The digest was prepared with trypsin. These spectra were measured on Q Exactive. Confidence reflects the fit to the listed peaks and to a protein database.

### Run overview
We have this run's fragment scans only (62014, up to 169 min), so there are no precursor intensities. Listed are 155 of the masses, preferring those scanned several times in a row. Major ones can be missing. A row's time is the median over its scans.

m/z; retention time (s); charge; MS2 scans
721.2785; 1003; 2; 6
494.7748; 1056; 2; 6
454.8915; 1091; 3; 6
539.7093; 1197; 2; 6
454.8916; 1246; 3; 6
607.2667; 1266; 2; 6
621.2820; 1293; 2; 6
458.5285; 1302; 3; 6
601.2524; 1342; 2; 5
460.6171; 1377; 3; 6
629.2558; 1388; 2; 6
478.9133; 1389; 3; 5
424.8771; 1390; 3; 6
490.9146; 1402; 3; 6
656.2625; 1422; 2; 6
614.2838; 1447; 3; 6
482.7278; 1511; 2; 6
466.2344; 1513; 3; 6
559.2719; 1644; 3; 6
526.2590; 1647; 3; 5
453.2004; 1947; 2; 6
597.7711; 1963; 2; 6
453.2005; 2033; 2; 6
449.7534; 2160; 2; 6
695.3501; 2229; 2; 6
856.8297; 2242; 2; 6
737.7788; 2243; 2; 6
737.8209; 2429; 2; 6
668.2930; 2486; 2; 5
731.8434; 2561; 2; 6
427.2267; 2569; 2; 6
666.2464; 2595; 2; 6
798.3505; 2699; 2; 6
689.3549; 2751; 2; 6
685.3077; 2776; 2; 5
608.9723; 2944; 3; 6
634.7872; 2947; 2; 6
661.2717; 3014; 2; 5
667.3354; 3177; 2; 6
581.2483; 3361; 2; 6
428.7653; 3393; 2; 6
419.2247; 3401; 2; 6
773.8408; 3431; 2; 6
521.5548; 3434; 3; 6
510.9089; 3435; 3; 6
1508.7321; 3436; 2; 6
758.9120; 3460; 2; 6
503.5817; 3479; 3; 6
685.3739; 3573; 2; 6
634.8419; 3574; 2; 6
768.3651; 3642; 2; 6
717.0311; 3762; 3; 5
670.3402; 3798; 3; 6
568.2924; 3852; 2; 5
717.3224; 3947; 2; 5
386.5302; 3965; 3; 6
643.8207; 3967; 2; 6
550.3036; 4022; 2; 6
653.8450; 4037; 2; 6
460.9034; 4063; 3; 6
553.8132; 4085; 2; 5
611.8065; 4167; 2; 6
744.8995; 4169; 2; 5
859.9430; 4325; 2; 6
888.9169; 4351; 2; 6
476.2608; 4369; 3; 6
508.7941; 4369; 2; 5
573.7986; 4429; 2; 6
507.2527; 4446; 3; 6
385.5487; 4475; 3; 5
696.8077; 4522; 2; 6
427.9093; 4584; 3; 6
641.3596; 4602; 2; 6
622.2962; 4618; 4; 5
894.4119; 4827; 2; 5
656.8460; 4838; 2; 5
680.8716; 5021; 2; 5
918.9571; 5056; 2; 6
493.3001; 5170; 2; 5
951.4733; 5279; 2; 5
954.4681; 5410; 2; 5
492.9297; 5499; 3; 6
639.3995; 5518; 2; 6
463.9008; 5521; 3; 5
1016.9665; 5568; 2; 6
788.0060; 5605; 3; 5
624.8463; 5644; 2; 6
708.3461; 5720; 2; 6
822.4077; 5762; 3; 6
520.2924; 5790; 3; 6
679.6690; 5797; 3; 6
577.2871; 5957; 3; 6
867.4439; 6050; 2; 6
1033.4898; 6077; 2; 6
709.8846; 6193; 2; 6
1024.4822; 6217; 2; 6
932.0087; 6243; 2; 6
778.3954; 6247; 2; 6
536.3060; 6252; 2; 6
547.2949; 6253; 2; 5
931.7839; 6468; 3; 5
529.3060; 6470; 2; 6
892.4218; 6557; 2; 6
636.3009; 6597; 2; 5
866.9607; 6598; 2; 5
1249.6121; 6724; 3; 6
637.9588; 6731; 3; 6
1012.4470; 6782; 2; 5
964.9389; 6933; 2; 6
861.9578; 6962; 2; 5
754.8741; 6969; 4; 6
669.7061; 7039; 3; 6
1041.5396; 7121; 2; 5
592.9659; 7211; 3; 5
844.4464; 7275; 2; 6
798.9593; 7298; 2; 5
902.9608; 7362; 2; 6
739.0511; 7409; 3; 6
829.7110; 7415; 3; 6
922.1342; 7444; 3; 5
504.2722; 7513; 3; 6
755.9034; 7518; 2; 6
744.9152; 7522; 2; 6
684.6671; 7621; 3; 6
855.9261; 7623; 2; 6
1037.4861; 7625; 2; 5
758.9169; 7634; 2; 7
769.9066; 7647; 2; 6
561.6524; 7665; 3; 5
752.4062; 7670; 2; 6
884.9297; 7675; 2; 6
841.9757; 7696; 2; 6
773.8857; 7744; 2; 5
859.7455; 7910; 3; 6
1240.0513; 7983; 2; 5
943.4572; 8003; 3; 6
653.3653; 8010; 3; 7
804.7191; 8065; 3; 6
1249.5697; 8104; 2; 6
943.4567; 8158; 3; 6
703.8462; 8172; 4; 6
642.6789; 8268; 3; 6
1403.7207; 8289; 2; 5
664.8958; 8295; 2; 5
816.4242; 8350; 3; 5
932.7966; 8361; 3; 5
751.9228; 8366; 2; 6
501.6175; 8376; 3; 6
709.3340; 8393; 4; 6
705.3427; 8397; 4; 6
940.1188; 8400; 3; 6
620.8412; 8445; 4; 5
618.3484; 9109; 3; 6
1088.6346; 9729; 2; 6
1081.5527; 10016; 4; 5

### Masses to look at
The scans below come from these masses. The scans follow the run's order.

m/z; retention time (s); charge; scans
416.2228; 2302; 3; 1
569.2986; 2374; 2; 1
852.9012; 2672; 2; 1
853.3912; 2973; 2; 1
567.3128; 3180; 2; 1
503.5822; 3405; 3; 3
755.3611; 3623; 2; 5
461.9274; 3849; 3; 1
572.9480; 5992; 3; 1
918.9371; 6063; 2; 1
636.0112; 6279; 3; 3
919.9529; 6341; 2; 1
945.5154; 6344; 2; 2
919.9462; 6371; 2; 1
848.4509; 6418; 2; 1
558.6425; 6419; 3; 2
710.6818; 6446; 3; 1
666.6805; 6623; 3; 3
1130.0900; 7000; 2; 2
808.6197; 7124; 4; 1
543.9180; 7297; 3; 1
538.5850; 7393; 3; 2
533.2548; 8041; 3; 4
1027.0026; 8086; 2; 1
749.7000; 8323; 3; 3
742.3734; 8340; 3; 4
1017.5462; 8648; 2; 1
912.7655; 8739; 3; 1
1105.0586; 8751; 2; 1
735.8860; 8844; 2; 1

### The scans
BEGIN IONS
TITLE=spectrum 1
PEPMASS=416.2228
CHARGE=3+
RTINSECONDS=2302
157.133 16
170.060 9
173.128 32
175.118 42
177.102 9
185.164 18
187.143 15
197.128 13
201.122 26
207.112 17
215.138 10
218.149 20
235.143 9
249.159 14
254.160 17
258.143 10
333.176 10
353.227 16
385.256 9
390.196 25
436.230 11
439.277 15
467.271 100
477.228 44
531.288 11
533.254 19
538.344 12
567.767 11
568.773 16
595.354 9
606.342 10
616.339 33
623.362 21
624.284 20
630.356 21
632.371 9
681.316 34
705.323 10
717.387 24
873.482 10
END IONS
Best candidate: RPVNVGFSGGEK
Match probability: 0.99
Peak annotations: [(254.160, "b2"), (258.143, "y2-H2O"), (333.176, "y3"), (353.227, "b3"), (390.196, "y4"), (439.277, "a4"), (467.271, "b4"), (477.228, "y5"), (623.362, "b6"), (681.316, "y7")]

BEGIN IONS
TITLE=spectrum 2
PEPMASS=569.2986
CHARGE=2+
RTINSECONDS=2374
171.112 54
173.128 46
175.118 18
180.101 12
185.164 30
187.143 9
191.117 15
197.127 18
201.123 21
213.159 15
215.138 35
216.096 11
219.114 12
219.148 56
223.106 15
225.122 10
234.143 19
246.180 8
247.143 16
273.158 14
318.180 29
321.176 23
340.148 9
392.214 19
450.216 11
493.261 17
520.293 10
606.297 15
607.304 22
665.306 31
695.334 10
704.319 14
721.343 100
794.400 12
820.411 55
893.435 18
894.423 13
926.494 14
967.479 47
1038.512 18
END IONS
Best candidate: VAFVNNTASSK
Match probability: 0.99
Peak annotations: [(171.112, "b2"), (216.096, "int NT"), (219.148, "int FV-CO"), (234.143, "y2"), (247.143, "int FV"), (318.180, "b3"), (321.176, "y3"), (392.214, "y4"), (493.261, "y5"), (607.304, "y6"), (704.319, "y7-NH3"), (721.343, "y7"), (820.411, "y8"), (967.479, "y9"), (1038.512, "y10")]

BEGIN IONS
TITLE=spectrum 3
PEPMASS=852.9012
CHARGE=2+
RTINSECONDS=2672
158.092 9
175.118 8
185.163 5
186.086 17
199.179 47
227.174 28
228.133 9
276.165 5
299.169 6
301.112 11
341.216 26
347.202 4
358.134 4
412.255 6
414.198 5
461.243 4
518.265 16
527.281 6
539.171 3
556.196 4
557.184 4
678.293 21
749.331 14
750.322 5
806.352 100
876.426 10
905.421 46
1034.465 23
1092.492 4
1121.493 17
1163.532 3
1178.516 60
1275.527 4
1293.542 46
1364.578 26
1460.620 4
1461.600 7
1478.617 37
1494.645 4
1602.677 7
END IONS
Best candidate: IINADGSEVGAC(+57.02)GNATR
Match probability: 0.99
Peak annotations: [(158.092, "y1-NH3"), (175.118, "y1"), (186.086, "int NA"), (199.179, "a2"), (227.174, "b2"), (228.133, "int IN"), (276.165, "y2"), (299.169, "int INA"), (301.112, "int NAD"), (341.216, "b3"), (347.202, "y3"), (358.134, "int NADG"), (412.255, "b4"), (414.198, "int INAD"), (461.243, "y4"), (518.265, "y5"), (527.281, "b5"), (678.293, "y6"), (749.331, "y7"), (806.352, "y8"), (905.421, "y9"), (1034.465, "y10"), (1121.493, "y11"), (1178.516, "y12"), (1275.527, "y13-H2O"), (1293.542, "y13"), (1364.578, "y14"), (1460.620, "y15-H2O"), (1461.600, "y15-NH3"), (1478.617, "y15")]

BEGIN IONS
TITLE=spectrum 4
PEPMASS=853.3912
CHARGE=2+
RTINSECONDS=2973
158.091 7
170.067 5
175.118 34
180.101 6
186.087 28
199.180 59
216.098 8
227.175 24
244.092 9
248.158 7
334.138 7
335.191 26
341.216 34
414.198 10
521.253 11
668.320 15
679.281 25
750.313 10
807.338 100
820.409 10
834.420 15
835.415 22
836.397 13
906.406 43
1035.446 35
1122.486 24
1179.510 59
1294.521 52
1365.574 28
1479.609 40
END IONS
Compared with scan 3, this peptide measures about 0.98 Da heavier. Shared peaks include that scan's b2, b3 and y1. Shifted by that mass: scan 3's y6 to 679.281, y7 to 750.313, y8 to 807.338, y9 to 906.406, y10 to 1035.446.
Best candidate: IINADGSEVGAC(+57.02)GN(+0.98)ATR
Match probability: 0.90
Peak annotations: [(158.091, "y1-NH3"), (175.118, "y1"), (186.087, "int NA"), (199.180, "a2"), (227.175, "b2"), (244.092, "int ADG"), (341.216, "b3"), (414.198, "int INAD"), (679.281, "y6"), (750.313, "y7"), (807.338, "y8"), (906.406, "y9"), (1035.446, "y10"), (1122.486, "y11"), (1179.510, "y12"), (1294.521, "y13"), (1365.574, "y14"), (1479.609, "y15")]

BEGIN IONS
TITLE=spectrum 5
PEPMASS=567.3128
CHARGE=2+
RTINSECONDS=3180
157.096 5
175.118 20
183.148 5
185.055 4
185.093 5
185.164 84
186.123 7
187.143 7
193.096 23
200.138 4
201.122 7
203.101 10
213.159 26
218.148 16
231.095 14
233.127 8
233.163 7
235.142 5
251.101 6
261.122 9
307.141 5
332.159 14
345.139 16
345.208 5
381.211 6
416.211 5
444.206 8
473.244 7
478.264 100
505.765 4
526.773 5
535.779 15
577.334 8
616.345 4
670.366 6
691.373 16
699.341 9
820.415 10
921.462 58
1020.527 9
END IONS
Best candidate: IVTENVPYAK
Match probability: 0.99
Peak annotations: [(185.164, "a2"), (200.138, "y2-H2O"), (201.122, "y2-NH3"), (203.101, "int TE-CO"), (213.159, "b2"), (218.148, "y2"), (231.095, "int TE"), (233.127, "int PY-CO"), (261.122, "int PY"), (332.159, "int PYA"), (345.139, "int TEN"), (381.211, "y3"), (444.206, "int VTEN"), (478.264, "y4"), (577.334, "y5"), (691.373, "y6"), (820.415, "y7"), (921.462, "y8"), (1020.527, "y9")]

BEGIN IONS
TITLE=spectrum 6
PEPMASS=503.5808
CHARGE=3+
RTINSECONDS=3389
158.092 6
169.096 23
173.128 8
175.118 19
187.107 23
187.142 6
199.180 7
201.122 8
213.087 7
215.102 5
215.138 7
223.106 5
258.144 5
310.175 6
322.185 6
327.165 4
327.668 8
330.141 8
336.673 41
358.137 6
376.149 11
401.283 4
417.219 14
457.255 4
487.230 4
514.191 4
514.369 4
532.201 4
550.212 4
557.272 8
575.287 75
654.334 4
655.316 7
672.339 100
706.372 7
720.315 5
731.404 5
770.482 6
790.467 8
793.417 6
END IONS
Best candidate: ETYSSLGVPASGNAR
Match probability: 0.90
Peak annotations: [(158.092, "y1-NH3"), (169.096, "int PA"), (173.128, "int SL-CO"), (175.118, "y1"), (201.122, "int SL"), (213.087, "b2-H2O"), (258.144, "int SLG"), (327.668, "y7-H2O++"), (330.141, "int ASGN"), (336.673, "y7++"), (376.149, "b3-H2O"), (417.219, "y4"), (550.212, "b5-H2O"), (557.272, "y6-H2O"), (575.287, "y6"), (654.334, "y7-H2O"), (655.316, "y7-NH3"), (672.339, "y7"), (720.315, "b7-H2O")]

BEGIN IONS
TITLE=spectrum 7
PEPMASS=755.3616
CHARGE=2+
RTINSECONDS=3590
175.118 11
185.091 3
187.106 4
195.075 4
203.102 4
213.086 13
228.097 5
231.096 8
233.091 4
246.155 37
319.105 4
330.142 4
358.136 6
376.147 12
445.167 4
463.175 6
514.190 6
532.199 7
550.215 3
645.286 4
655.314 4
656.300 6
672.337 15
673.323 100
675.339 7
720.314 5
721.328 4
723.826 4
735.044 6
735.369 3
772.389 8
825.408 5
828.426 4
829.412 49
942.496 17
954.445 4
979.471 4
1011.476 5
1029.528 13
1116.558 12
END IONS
Best candidate: ETYSSLGVPASGN(+0.98)AR
Match probability: 0.99
Peak annotations: [(175.118, "y1"), (203.102, "a2"), (213.086, "b2-H2O"), (231.096, "b2"), (246.155, "y2"), (376.147, "b3-H2O"), (463.175, "b4-H2O"), (550.215, "b5-H2O"), (655.314, "y7-H2O"), (656.300, "y7-NH3"), (673.323, "y7"), (720.314, "b7-H2O"), (772.389, "y8"), (829.412, "y9"), (942.496, "y10"), (1029.528, "y11"), (1116.558, "y12")]

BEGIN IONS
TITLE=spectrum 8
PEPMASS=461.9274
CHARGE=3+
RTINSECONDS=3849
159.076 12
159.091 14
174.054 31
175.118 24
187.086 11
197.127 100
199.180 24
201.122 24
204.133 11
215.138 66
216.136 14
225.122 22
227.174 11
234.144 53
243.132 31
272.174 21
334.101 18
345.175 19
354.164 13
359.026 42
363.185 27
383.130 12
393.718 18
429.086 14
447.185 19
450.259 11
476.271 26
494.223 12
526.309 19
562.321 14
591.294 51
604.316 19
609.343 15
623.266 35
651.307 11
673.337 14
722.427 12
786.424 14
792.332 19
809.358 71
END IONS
Best candidate: ELELLLM(+15.99)HNKK
Match probability: 0.99
Peak annotations: [(215.138, "a2"), (225.122, "b2-H2O"), (243.132, "b2"), (354.164, "b3-H2O"), (393.718, "y6++"), (450.259, "y7++"), (526.309, "y4"), (562.321, "y9-H2O++"), (609.343, "y5-CH4SO"), (673.337, "y5"), (722.427, "y6-CH4SO"), (786.424, "y6")]

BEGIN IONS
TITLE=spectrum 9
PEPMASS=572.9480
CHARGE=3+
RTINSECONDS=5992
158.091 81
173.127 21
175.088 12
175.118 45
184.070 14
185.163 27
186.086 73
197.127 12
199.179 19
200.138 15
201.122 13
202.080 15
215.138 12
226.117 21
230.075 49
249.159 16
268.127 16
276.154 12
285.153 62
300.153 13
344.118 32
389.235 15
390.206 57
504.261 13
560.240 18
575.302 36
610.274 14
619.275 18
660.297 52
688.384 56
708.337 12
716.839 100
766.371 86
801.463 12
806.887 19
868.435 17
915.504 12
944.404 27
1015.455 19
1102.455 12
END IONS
Best candidate: NAVITVPAYFNDSQR with a sodium ion in place of a proton (+21.982 Da); the site is not settled
Match probability: 0.40
Not ruled out: none of these [0.60]
Peak annotations: [(158.091, "a2"), (173.127, "int TV-CO"), (175.118, "y1"), (186.086, "b2"), (197.127, "int VP"), (201.122, "int TV"), (215.138, "int IT"), (268.127, "b3-NH3"), (285.153, "b3"), (390.206, "y3"), (560.240, "y9++"), (660.297, "y11++"), (716.839, "y12++"), (766.371, "y13++"), (1102.455, "y9-NH3")]

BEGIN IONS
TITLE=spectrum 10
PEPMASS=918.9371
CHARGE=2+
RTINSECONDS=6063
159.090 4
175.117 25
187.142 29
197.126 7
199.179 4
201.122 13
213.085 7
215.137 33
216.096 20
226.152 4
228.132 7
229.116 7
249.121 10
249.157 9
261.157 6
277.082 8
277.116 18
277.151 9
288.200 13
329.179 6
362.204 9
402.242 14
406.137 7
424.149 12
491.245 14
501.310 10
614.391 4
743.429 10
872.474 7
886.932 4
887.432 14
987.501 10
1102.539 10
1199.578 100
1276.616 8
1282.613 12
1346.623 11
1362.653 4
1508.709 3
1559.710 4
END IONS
Best candidate: TLFEM(+15.99)PDDEEIVQVR
Match probability: 0.99
Peak annotations: [(175.117, "y1"), (187.142, "a2"), (197.126, "b2-H2O"), (213.085, "int PD"), (215.137, "b2"), (228.132, "int VQ"), (249.121, "int FE-CO"), (261.157, "int LF"), (277.082, "int EM(+15.99)"), (277.116, "int FE"), (362.204, "b3"), (402.242, "y3"), (406.137, "int FEM(+15.99)-H2O"), (424.149, "int FEM(+15.99)"), (491.245, "b4"), (501.310, "y4"), (614.391, "y5"), (743.429, "y6"), (872.474, "y7"), (886.932, "p-CH4SO++"), (987.501, "y8"), (1199.578, "y10"), (1282.613, "y11-CH4SO"), (1346.623, "y11")]

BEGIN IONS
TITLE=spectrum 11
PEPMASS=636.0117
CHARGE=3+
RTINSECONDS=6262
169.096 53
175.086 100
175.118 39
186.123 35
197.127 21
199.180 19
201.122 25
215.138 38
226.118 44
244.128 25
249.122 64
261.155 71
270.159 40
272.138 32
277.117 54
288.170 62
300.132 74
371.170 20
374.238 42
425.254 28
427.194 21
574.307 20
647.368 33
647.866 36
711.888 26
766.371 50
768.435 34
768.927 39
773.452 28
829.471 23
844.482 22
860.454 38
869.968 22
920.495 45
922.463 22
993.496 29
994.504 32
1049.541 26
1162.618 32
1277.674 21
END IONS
Best candidate: APW(+15.99)IEPLRGPNGLDLNK
Match probability: 0.40
Not ruled out: none of these [0.60]
Peak annotations: [(169.096, "b2"), (244.128, "y2-NH3"), (261.155, "y2"), (371.170, "b3"), (374.238, "y3"), (647.368, "y12++"), (647.866, "y12++ isotope"), (711.888, "y13++"), (768.435, "y14++"), (860.454, "y15-H2O++")]

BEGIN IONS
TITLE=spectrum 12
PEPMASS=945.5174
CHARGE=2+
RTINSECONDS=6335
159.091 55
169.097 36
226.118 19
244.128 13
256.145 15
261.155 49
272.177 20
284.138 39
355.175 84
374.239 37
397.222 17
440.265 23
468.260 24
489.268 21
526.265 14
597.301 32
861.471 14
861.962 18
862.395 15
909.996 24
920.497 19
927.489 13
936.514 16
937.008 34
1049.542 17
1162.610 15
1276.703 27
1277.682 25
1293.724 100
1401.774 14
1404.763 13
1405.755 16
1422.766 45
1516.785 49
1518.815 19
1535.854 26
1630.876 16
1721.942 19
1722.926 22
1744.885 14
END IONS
Best candidate: APWIEPLRGPNGLDLNK
Match probability: 0.99
Peak annotations: [(159.091, "immonium W"), (169.097, "b2"), (244.128, "y2-NH3"), (256.145, "int PW-CO"), (261.155, "y2"), (284.138, "int PW"), (355.175, "b3"), (374.239, "y3"), (397.222, "int PWI"), (440.265, "a4"), (468.260, "b4"), (489.268, "y4"), (526.265, "int PWIE"), (597.301, "b5"), (861.471, "y15++"), (909.996, "y16++"), (927.489, "y9"), (936.514, "p-H2O++"), (937.008, "p-NH3++"), (1276.703, "y12-NH3"), (1293.724, "y12"), (1401.774, "b13"), (1404.763, "y13-H2O"), (1405.755, "y13-NH3"), (1422.766, "y13"), (1516.785, "b14"), (1518.815, "y14-NH3"), (1535.854, "y14"), (1721.942, "y15")]

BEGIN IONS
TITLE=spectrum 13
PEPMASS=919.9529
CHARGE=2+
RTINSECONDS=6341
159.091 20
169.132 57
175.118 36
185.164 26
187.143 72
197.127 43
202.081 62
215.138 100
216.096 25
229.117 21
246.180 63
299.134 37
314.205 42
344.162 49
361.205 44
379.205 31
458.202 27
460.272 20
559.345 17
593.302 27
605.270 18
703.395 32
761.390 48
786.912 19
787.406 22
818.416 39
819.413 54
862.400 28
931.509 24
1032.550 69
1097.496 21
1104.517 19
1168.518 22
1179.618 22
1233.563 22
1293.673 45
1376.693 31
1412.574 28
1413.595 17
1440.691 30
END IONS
Best candidate: TLVLDEADEM(+15.99)LNQGFK
Match probability: 0.90
Peak annotations: [(187.143, "a2"), (197.127, "b2-H2O"), (215.138, "b2"), (314.205, "b3"), (593.302, "y5"), (1097.496, "y9"), (1104.517, "y10-CH4SO"), (1168.518, "y10"), (1233.563, "y11-CH4SO"), (1412.574, "y12")]

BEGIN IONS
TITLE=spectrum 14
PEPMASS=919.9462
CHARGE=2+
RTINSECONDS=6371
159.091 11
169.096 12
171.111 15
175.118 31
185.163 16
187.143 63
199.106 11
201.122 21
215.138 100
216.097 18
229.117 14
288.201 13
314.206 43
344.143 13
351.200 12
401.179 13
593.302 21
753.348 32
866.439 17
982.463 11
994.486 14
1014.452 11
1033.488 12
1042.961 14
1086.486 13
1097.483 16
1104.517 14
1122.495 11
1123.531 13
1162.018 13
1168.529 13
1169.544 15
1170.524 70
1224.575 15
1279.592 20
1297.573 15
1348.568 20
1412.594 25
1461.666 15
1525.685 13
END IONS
The same precursor as scan 13. Shared peaks include scan 13's b2, b3, y5, y9, y10 and y12.
Best candidate: TLVLDEADEM(+15.99)LNQGFK
Match probability: 0.99
Peak annotations: [(187.143, "a2"), (215.138, "b2"), (314.206, "b3"), (351.200, "y3"), (593.302, "y5"), (982.463, "y8"), (1033.488, "y9-CH4SO"), (1097.483, "y9"), (1168.529, "y10"), (1297.573, "y11"), (1412.594, "y12"), (1525.685, "y13")]

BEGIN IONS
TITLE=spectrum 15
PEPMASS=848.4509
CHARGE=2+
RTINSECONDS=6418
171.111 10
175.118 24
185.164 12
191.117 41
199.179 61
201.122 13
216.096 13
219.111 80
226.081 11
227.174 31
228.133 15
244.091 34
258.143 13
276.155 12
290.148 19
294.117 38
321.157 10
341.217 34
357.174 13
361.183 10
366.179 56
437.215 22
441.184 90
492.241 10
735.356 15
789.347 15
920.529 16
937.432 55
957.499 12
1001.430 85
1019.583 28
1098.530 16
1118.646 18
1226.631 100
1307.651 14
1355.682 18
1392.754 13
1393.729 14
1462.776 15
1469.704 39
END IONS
Best candidate: IINEPTAAAIAYGLEK plus a sodium ion in place of a proton (+21.982 Da), site not determined
Match probability: 0.40
Not ruled out: none of these [0.60]
Peak annotations: [(199.179, "a2"), (227.174, "b2"), (258.143, "y2-H2O"), (276.155, "y2"), (341.217, "b3"), (492.241, "b4"), (735.356, "y14++"), (1307.651, "b13"), (1355.682, "y13"), (1469.704, "y14")]

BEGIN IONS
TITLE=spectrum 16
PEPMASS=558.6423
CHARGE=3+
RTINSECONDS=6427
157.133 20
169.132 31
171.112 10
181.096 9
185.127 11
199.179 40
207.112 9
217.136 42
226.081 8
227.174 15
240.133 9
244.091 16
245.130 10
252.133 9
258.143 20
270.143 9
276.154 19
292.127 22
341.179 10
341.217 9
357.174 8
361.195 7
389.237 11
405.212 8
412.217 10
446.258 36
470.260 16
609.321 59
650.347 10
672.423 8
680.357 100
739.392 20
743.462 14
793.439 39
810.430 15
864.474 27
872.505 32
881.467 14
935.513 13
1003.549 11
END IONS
Best candidate: IINEPTAAAIAYGLEK
Match probability: 0.99
Peak annotations: [(157.133, "int AI-CO"), (171.112, "int GL"), (185.127, "int AI"), (199.179, "a2"), (226.081, "int NE-H2O"), (227.174, "b2"), (244.091, "int NE"), (252.133, "int PTA-H2O"), (258.143, "y2-H2O"), (270.143, "int PTA"), (276.154, "y2"), (292.127, "int AYG"), (341.179, "int PTAA"), (341.217, "b3"), (357.174, "int INE"), (389.237, "y3"), (405.212, "int IAYG"), (412.217, "int PTAAA"), (446.258, "y4"), (470.260, "b4"), (609.321, "y5"), (650.347, "b6-H2O"), (680.357, "y6"), (739.392, "b7"), (793.439, "y7"), (810.430, "b8"), (864.474, "y8"), (881.467, "b9"), (935.513, "y9")]

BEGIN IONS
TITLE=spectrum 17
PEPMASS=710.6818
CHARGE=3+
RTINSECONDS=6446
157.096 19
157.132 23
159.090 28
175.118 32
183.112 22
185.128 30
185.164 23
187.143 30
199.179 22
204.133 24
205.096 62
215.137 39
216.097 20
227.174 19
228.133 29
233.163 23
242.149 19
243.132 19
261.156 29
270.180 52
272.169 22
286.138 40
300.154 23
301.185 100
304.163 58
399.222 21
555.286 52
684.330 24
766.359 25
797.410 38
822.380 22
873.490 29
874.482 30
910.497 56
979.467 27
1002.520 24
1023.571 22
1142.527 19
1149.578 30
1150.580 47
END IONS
Best candidate: FAVLGLGDTNYDQFC(+57.02)KPGK
Match probability: 0.90
Peak annotations: [(204.133, "y2"), (301.185, "y3"), (874.482, "b9"), (979.467, "y8"), (1142.527, "y9")]

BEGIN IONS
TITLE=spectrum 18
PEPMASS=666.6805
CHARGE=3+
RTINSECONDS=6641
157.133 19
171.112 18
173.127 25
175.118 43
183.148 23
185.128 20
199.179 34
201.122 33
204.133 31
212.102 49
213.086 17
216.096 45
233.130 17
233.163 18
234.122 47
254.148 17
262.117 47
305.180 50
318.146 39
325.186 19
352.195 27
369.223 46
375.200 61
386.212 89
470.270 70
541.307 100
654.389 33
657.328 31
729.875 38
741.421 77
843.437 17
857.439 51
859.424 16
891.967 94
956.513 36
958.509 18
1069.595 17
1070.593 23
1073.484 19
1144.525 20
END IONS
Best candidate: TNPNLGLEPDALSLATPPR with a sodium ion in place of a proton (+21.982 Da); the site is not settled
Match probability: 0.90
Peak annotations: [(157.133, "int AL-CO"), (171.112, "int LG"), (173.127, "int LS-CO"), (175.118, "y1"), (185.128, "int AL"), (201.122, "int LS"), (212.102, "int NP"), (216.096, "b2"), (325.186, "int PNL"), (352.195, "y3-NH3"), (369.223, "y3"), (470.270, "y4"), (541.307, "y5"), (654.389, "y6"), (729.875, "y14++"), (741.421, "y7"), (843.437, "y16++"), (891.967, "y17++"), (1073.484, "b10"), (1144.525, "b11")]

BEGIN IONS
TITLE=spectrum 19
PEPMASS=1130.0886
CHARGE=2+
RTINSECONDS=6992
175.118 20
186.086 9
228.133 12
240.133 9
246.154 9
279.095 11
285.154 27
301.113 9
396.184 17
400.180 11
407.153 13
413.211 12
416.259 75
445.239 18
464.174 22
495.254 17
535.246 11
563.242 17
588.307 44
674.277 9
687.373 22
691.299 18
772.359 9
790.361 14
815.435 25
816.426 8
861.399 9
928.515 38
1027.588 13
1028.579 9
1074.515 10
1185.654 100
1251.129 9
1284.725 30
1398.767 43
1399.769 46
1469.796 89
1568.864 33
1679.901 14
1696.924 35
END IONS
Best candidate: YDQGVQVANVGTVLQVGDGIAR
Match probability: 0.99
Peak annotations: [(175.118, "y1"), (186.086, "int QG"), (228.133, "int VQ"), (246.154, "y2"), (279.095, "b2"), (285.154, "int QGV"), (301.113, "int DQG"), (400.180, "int DQGV"), (407.153, "b3"), (413.211, "int QGVQ"), (416.259, "y4"), (464.174, "b4"), (535.246, "a5"), (563.242, "b5"), (588.307, "y6"), (674.277, "b6-NH3"), (687.373, "y7"), (691.299, "b6"), (772.359, "b7-H2O"), (790.361, "b7"), (815.435, "y8"), (861.399, "b8"), (928.515, "y9"), (1027.588, "y10"), (1074.515, "b10"), (1185.654, "y12"), (1284.725, "y13"), (1398.767, "y14"), (1399.769, "y14 isotope"), (1469.796, "y15"), (1568.864, "y16"), (1679.901, "y17-NH3"), (1696.924, "y17")]

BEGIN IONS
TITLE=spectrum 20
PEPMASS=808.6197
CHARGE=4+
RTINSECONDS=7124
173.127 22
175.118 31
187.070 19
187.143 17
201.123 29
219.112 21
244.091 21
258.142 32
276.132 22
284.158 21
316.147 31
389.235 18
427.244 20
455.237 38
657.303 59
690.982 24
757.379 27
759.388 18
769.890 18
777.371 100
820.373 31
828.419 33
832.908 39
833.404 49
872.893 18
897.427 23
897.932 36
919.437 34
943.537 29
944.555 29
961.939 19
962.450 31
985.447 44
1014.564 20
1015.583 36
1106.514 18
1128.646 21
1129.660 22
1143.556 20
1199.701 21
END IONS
Best candidate: AFVHW(+15.99)YVGEGM(+15.99)EEGEFSEAREDLAALEK
Match probability: 0.40
Not ruled out: none of these [0.60]
Peak annotations: [(219.112, "b2"), (244.091, "int GEG"), (258.142, "y2-H2O"), (389.235, "y3"), (427.244, "a4"), (455.237, "b4"), (657.303, "b5"), (820.373, "b6"), (832.908, "y15++"), (833.404, "y15++ isotope"), (897.427, "y16++"), (897.932, "y16++ isotope"), (919.437, "b7"), (961.939, "y17++")]

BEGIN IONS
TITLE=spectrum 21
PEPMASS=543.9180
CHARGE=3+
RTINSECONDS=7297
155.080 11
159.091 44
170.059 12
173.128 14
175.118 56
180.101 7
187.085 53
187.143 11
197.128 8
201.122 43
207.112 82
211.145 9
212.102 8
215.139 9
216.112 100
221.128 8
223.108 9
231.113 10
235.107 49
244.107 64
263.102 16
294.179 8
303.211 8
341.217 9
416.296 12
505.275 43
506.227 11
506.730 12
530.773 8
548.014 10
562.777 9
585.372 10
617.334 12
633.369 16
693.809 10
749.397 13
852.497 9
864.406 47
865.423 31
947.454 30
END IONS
Best candidate: GWFDLM(+15.99)DDW(+31.99)LKR
Match probability: 0.90
Peak annotations: [(159.091, "immonium W"), (175.118, "y1"), (216.112, "a2"), (235.107, "int FD-CO"), (244.107, "b2"), (263.102, "int FD"), (303.211, "y2"), (416.296, "y3"), (506.227, "y7++"), (506.730, "y7++ isotope"), (530.773, "y8-CH4SO++"), (562.777, "y8++"), (617.334, "y4-NH3"), (693.809, "y10++"), (749.397, "y5"), (864.406, "y6"), (947.454, "y7-CH4SO")]

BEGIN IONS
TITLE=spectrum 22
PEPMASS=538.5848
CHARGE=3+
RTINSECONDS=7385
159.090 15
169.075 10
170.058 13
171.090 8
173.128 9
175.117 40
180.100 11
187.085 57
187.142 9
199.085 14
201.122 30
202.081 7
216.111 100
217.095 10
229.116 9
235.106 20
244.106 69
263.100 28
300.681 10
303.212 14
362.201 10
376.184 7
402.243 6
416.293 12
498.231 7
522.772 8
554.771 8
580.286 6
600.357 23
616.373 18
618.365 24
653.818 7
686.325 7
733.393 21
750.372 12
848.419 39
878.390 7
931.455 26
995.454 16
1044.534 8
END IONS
Relative to scan 21, this peptide measures about 16.00 Da lighter. The peaks in common include that scan's b2, y1, y2 and y3. Shifted by that mass, divided by the ion's charge: scan 21's y5 to 733.393, y6 to 848.419, y7++ to 498.231, y8++ to 554.771.
Best candidate: GWFDLM(+15.99)DDW(+15.99)LKR
Match probability: 0.90
Peak annotations: [(159.090, "immonium W"), (175.117, "y1"), (201.122, "int DL-CO"), (216.111, "a2"), (229.116, "int DL"), (235.106, "int FD-CO"), (244.106, "b2"), (263.100, "int FD"), (303.212, "y2"), (376.184, "int FDL"), (416.293, "y3"), (498.231, "y7++"), (522.772, "y8-CH4SO++"), (554.771, "y8++"), (600.357, "y4-H2O"), (618.365, "y4"), (733.393, "y5"), (848.419, "y6"), (931.455, "y7-CH4SO"), (995.454, "y7"), (1044.534, "y8-CH4SO")]

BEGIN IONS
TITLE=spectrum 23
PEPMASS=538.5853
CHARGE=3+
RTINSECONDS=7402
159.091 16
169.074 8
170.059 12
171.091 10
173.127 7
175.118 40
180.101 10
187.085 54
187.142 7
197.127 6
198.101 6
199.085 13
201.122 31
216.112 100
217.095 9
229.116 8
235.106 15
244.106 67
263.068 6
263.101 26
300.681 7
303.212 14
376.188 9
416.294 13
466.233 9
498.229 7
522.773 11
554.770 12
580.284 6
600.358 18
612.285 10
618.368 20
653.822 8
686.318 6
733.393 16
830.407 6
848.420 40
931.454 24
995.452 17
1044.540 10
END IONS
The same precursor as scan 22 and at about the same time. The peaks in common include that scan's y2, y3, y4, y5, y6, y7, y7++ and y8++.
Best candidate: GWFDLM(+15.99)DDW(+15.99)LKR
Match probability: 0.90
Peak annotations: [(159.091, "immonium W"), (175.118, "y1"), (201.122, "int DL-CO"), (216.112, "a2"), (229.116, "int DL"), (235.106, "int FD-CO"), (244.106, "b2"), (263.068, "int M(+15.99)D"), (263.101, "int FD"), (303.212, "y2"), (416.294, "y3"), (466.233, "y7-CH4SO++"), (498.229, "y7++"), (522.773, "y8-CH4SO++"), (554.770, "y8++"), (580.284, "y9-CH4SO++"), (600.358, "y4-H2O"), (612.285, "y9++"), (618.368, "y4"), (733.393, "y5"), (830.407, "y6-H2O"), (848.420, "y6"), (931.454, "y7-CH4SO"), (995.452, "y7"), (1044.540, "y8-CH4SO")]

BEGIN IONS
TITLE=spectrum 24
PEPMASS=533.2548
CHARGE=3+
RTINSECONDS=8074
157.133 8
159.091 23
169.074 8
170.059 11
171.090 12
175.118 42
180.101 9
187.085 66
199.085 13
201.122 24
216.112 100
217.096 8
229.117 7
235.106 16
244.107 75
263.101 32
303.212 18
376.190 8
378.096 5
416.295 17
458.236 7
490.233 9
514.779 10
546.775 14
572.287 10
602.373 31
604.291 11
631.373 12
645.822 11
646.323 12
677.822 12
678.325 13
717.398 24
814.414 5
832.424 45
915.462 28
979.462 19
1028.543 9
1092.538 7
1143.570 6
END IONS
Compared with scan 22, this peptide measures about 15.99 Da lighter. Recurring here: that scan's b2, y1, y2 and y3. Moved by the same mass, divided by the ion's charge: scan 22's y4 to 602.373, y5 to 717.398, y6 to 832.424, y7 to 979.462, y7++ to 490.233.
Best candidate: GWFDLM(+15.99)DDWLKR
Match probability: 0.99
Peak annotations: [(159.091, "immonium W"), (175.118, "y1"), (201.122, "int DL-CO"), (216.112, "a2"), (229.117, "int DL"), (235.106, "int FD-CO"), (244.107, "b2"), (263.101, "int FD"), (303.212, "y2"), (378.096, "int M(+15.99)DD"), (416.295, "y3"), (458.236, "y7-CH4SO++"), (490.233, "y7++"), (514.779, "y8-CH4SO++"), (546.775, "y8++"), (572.287, "y9-CH4SO++"), (602.373, "y4"), (604.291, "y9++"), (645.822, "y10-CH4SO++"), (646.323, "y10-CH4SO++ isotope"), (677.822, "y10++"), (678.325, "y10++ isotope"), (717.398, "y5"), (814.414, "y6-H2O"), (832.424, "y6"), (915.462, "y7-CH4SO"), (979.462, "y7"), (1028.543, "y8-CH4SO"), (1092.538, "y8"), (1143.570, "y9-CH4SO")]

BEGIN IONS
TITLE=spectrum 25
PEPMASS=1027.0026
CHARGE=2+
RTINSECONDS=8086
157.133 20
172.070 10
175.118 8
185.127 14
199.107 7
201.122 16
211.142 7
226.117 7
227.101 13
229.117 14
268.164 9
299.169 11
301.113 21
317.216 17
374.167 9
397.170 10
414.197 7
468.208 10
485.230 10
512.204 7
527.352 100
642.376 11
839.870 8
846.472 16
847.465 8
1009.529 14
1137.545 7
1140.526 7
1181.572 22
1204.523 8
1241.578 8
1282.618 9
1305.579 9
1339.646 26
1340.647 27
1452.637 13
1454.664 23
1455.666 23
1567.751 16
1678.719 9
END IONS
Best candidate: unassigned

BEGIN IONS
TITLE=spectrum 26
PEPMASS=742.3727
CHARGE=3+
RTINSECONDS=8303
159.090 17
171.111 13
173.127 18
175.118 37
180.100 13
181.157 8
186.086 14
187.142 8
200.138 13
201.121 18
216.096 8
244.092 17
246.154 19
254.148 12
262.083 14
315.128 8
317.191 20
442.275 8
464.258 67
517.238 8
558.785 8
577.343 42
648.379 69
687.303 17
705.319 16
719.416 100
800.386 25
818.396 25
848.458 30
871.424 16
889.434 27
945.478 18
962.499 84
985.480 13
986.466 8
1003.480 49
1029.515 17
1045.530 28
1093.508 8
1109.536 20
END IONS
Best candidate: TPGFSGASLANLM(+15.99)NEAAIFAAR
Match probability: 0.99
Peak annotations: [(171.111, "a2"), (173.127, "int SL-CO"), (175.118, "y1"), (186.086, "int AN"), (201.121, "int SL"), (216.096, "int SGA"), (244.092, "int NE"), (246.154, "y2"), (262.083, "int M(+15.99)N"), (315.128, "int NEA"), (317.191, "y3"), (464.258, "y4"), (517.238, "int PGFSGA"), (577.343, "y5"), (648.379, "y6"), (687.303, "b8-H2O"), (705.319, "b8"), (719.416, "y7"), (800.386, "b9-H2O"), (818.396, "b9"), (848.458, "y8"), (871.424, "b10-H2O"), (889.434, "b10"), (945.478, "y9-NH3"), (962.499, "y9"), (985.480, "y19++"), (1003.480, "b11"), (1045.530, "y10-CH4SO"), (1109.536, "y10")]

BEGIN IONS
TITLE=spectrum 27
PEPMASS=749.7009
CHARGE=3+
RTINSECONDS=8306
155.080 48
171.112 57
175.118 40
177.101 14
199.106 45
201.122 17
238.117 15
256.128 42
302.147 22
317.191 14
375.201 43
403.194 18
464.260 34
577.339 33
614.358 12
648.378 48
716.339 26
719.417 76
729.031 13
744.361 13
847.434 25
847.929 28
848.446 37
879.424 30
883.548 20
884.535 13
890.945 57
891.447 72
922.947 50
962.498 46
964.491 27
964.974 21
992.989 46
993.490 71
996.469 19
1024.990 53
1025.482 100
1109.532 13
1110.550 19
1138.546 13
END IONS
Best candidate: no peptide assigned

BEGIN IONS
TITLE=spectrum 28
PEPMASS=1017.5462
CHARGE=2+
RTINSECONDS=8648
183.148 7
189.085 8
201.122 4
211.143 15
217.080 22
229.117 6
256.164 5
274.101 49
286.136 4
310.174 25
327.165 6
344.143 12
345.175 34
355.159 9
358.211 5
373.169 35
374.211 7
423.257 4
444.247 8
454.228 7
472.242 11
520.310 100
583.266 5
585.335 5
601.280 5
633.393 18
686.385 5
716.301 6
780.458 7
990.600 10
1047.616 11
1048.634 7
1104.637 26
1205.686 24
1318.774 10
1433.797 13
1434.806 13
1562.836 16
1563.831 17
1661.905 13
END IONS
Best candidate: no peptide assigned

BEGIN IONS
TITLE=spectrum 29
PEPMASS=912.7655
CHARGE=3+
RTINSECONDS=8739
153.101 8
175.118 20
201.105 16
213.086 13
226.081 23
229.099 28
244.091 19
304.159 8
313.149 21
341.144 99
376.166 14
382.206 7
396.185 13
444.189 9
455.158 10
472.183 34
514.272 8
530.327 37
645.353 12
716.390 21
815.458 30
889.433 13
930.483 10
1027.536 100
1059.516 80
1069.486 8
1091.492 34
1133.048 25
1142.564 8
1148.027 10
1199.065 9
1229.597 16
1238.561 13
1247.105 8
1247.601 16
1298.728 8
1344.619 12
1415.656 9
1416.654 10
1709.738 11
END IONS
Best candidate: GELVSDDLVVGIM(+31.99)DEAMNRPKC(+57.02)QK
Match probability: 0.15
Not ruled out: GELVSDDLVVGIMDEAM(+31.99)NRPKC(+57.02)QK [0.10]; APKRC(+57.02)YHHIEAGHWESSSEGIER [0.05]; none of these [0.70]
Peak annotations (best match): [(930.483, "y7"), (1027.536, "b10"), (1059.516, "y18-H2O++"), (1142.564, "b21-H2O++")]

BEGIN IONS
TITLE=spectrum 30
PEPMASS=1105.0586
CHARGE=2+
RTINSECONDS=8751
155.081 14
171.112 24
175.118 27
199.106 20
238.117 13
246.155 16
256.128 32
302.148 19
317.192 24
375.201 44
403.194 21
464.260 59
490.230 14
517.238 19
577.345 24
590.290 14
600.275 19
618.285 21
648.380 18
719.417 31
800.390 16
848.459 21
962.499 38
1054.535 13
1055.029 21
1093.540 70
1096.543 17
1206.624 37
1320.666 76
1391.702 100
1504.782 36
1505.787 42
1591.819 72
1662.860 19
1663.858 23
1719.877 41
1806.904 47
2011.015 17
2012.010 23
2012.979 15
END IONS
Compared with scan 26, the neutral mass is about 15.99 Da lighter. The peaks in common include that scan's y2, y3, y4, y5, y6, y7, y8 and y9. Moved by the same mass: scan 26's y10 to 1093.540.
Best candidate: TPGFSGASLANLMNEAAIFAAR
Match probability: 0.99
Peak annotations: [(155.081, "int PG"), (171.112, "a2"), (175.118, "y1"), (199.106, "b2"), (238.117, "b3-H2O"), (246.155, "y2"), (256.128, "b3"), (302.148, "int PGF"), (317.192, "y3"), (375.201, "a4"), (403.194, "b4"), (464.260, "y4"), (490.230, "b5"), (517.238, "int PGFSGA"), (577.345, "y5"), (590.290, "a7"), (600.275, "b7-H2O"), (618.285, "b7"), (648.380, "y6"), (719.417, "y7"), (800.390, "b9-H2O"), (848.459, "y8"), (962.499, "y9"), (1054.535, "y21++"), (1055.029, "y21++ isotope"), (1093.540, "y10"), (1096.543, "p-NH3++"), (1206.624, "y11"), (1320.666, "y12"), (1391.702, "y13"), (1504.782, "y14"), (1505.787, "y14 isotope"), (1591.819, "y15"), (1662.860, "y16"), (1663.858, "y16 isotope"), (1719.877, "y17"), (1806.904, "y18")]

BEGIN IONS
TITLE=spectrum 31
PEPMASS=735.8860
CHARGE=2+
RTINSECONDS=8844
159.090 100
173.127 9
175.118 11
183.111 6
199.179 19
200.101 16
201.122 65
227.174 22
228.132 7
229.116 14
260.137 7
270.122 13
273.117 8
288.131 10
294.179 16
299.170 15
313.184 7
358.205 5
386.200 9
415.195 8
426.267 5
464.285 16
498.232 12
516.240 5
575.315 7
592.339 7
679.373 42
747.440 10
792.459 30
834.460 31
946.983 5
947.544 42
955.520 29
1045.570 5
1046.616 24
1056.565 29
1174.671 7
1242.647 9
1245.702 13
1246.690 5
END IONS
Best candidate: DIWTYISQGLFK
Match probability: 0.99
Peak annotations: [(159.090, "immonium W"), (201.122, "a2"), (229.116, "b2"), (260.137, "int WT-CO"), (270.122, "int WT-H2O"), (273.117, "int SQG"), (288.131, "int WT"), (294.179, "y2"), (299.170, "int QGL"), (386.200, "int ISQG"), (415.195, "b3"), (464.285, "y4"), (498.232, "b4-H2O"), (516.240, "b4"), (575.315, "y5-NH3"), (592.339, "y5"), (679.373, "y6"), (792.459, "y7"), (955.520, "y8"), (1056.565, "y9"), (1242.647, "y10")]

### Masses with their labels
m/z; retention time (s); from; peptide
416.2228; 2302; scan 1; RPVNVGFSGGEK
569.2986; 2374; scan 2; VAFVNNTASSK
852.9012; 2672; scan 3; IINADGSEVGAC(+57.02)GNATR
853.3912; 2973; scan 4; IINADGSEVGAC(+57.02)GN(+0.98)ATR
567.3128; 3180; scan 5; IVTENVPYAK
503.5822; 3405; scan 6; ETYSSLGVPASGNAR
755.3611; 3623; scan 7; ETYSSLGVPASGN(+0.98)AR
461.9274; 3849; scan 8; ELELLLM(+15.99)HNKK
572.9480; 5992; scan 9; NAVITVPAYFNDSQR + a sodium ion in place of a proton (+21.982 Da) (site open) (only a guess)
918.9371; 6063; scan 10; TLFEM(+15.99)PDDEEIVQVR
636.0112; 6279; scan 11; APW(+15.99)IEPLRGPNGLDLNK (only a guess)
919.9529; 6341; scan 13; TLVLDEADEM(+15.99)LNQGFK
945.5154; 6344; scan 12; APWIEPLRGPNGLDLNK
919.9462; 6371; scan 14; TLVLDEADEM(+15.99)LNQGFK
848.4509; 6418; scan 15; IINEPTAAAIAYGLEK and a sodium ion in place of a proton (+21.982 Da), position not fixed by the fragments (only a guess)
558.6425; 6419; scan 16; IINEPTAAAIAYGLEK
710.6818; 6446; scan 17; FAVLGLGDTNYDQFC(+57.02)KPGK
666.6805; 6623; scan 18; TNPNLGLEPDALSLATPPR with a sodium ion in place of a proton (+21.982 Da) (unlocalised)
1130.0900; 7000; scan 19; YDQGVQVANVGTVLQVGDGIAR
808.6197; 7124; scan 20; AFVHW(+15.99)YVGEGM(+15.99)EEGEFSEAREDLAALEK (only a guess)
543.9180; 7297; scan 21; GWFDLM(+15.99)DDW(+31.99)LKR
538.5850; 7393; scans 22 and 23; GWFDLM(+15.99)DDW(+15.99)LKR
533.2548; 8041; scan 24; GWFDLM(+15.99)DDWLKR
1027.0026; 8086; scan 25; not assigned
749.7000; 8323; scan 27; not assigned
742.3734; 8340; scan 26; TPGFSGASLANLM(+15.99)NEAAIFAAR
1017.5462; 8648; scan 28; not assigned
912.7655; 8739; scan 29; GELVSDDLVVGIM(+31.99)DEAMNRPKC(+57.02)QK (only a guess)
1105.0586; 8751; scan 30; TPGFSGASLANLMNEAAIFAAR
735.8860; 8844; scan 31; DIWTYISQGLFK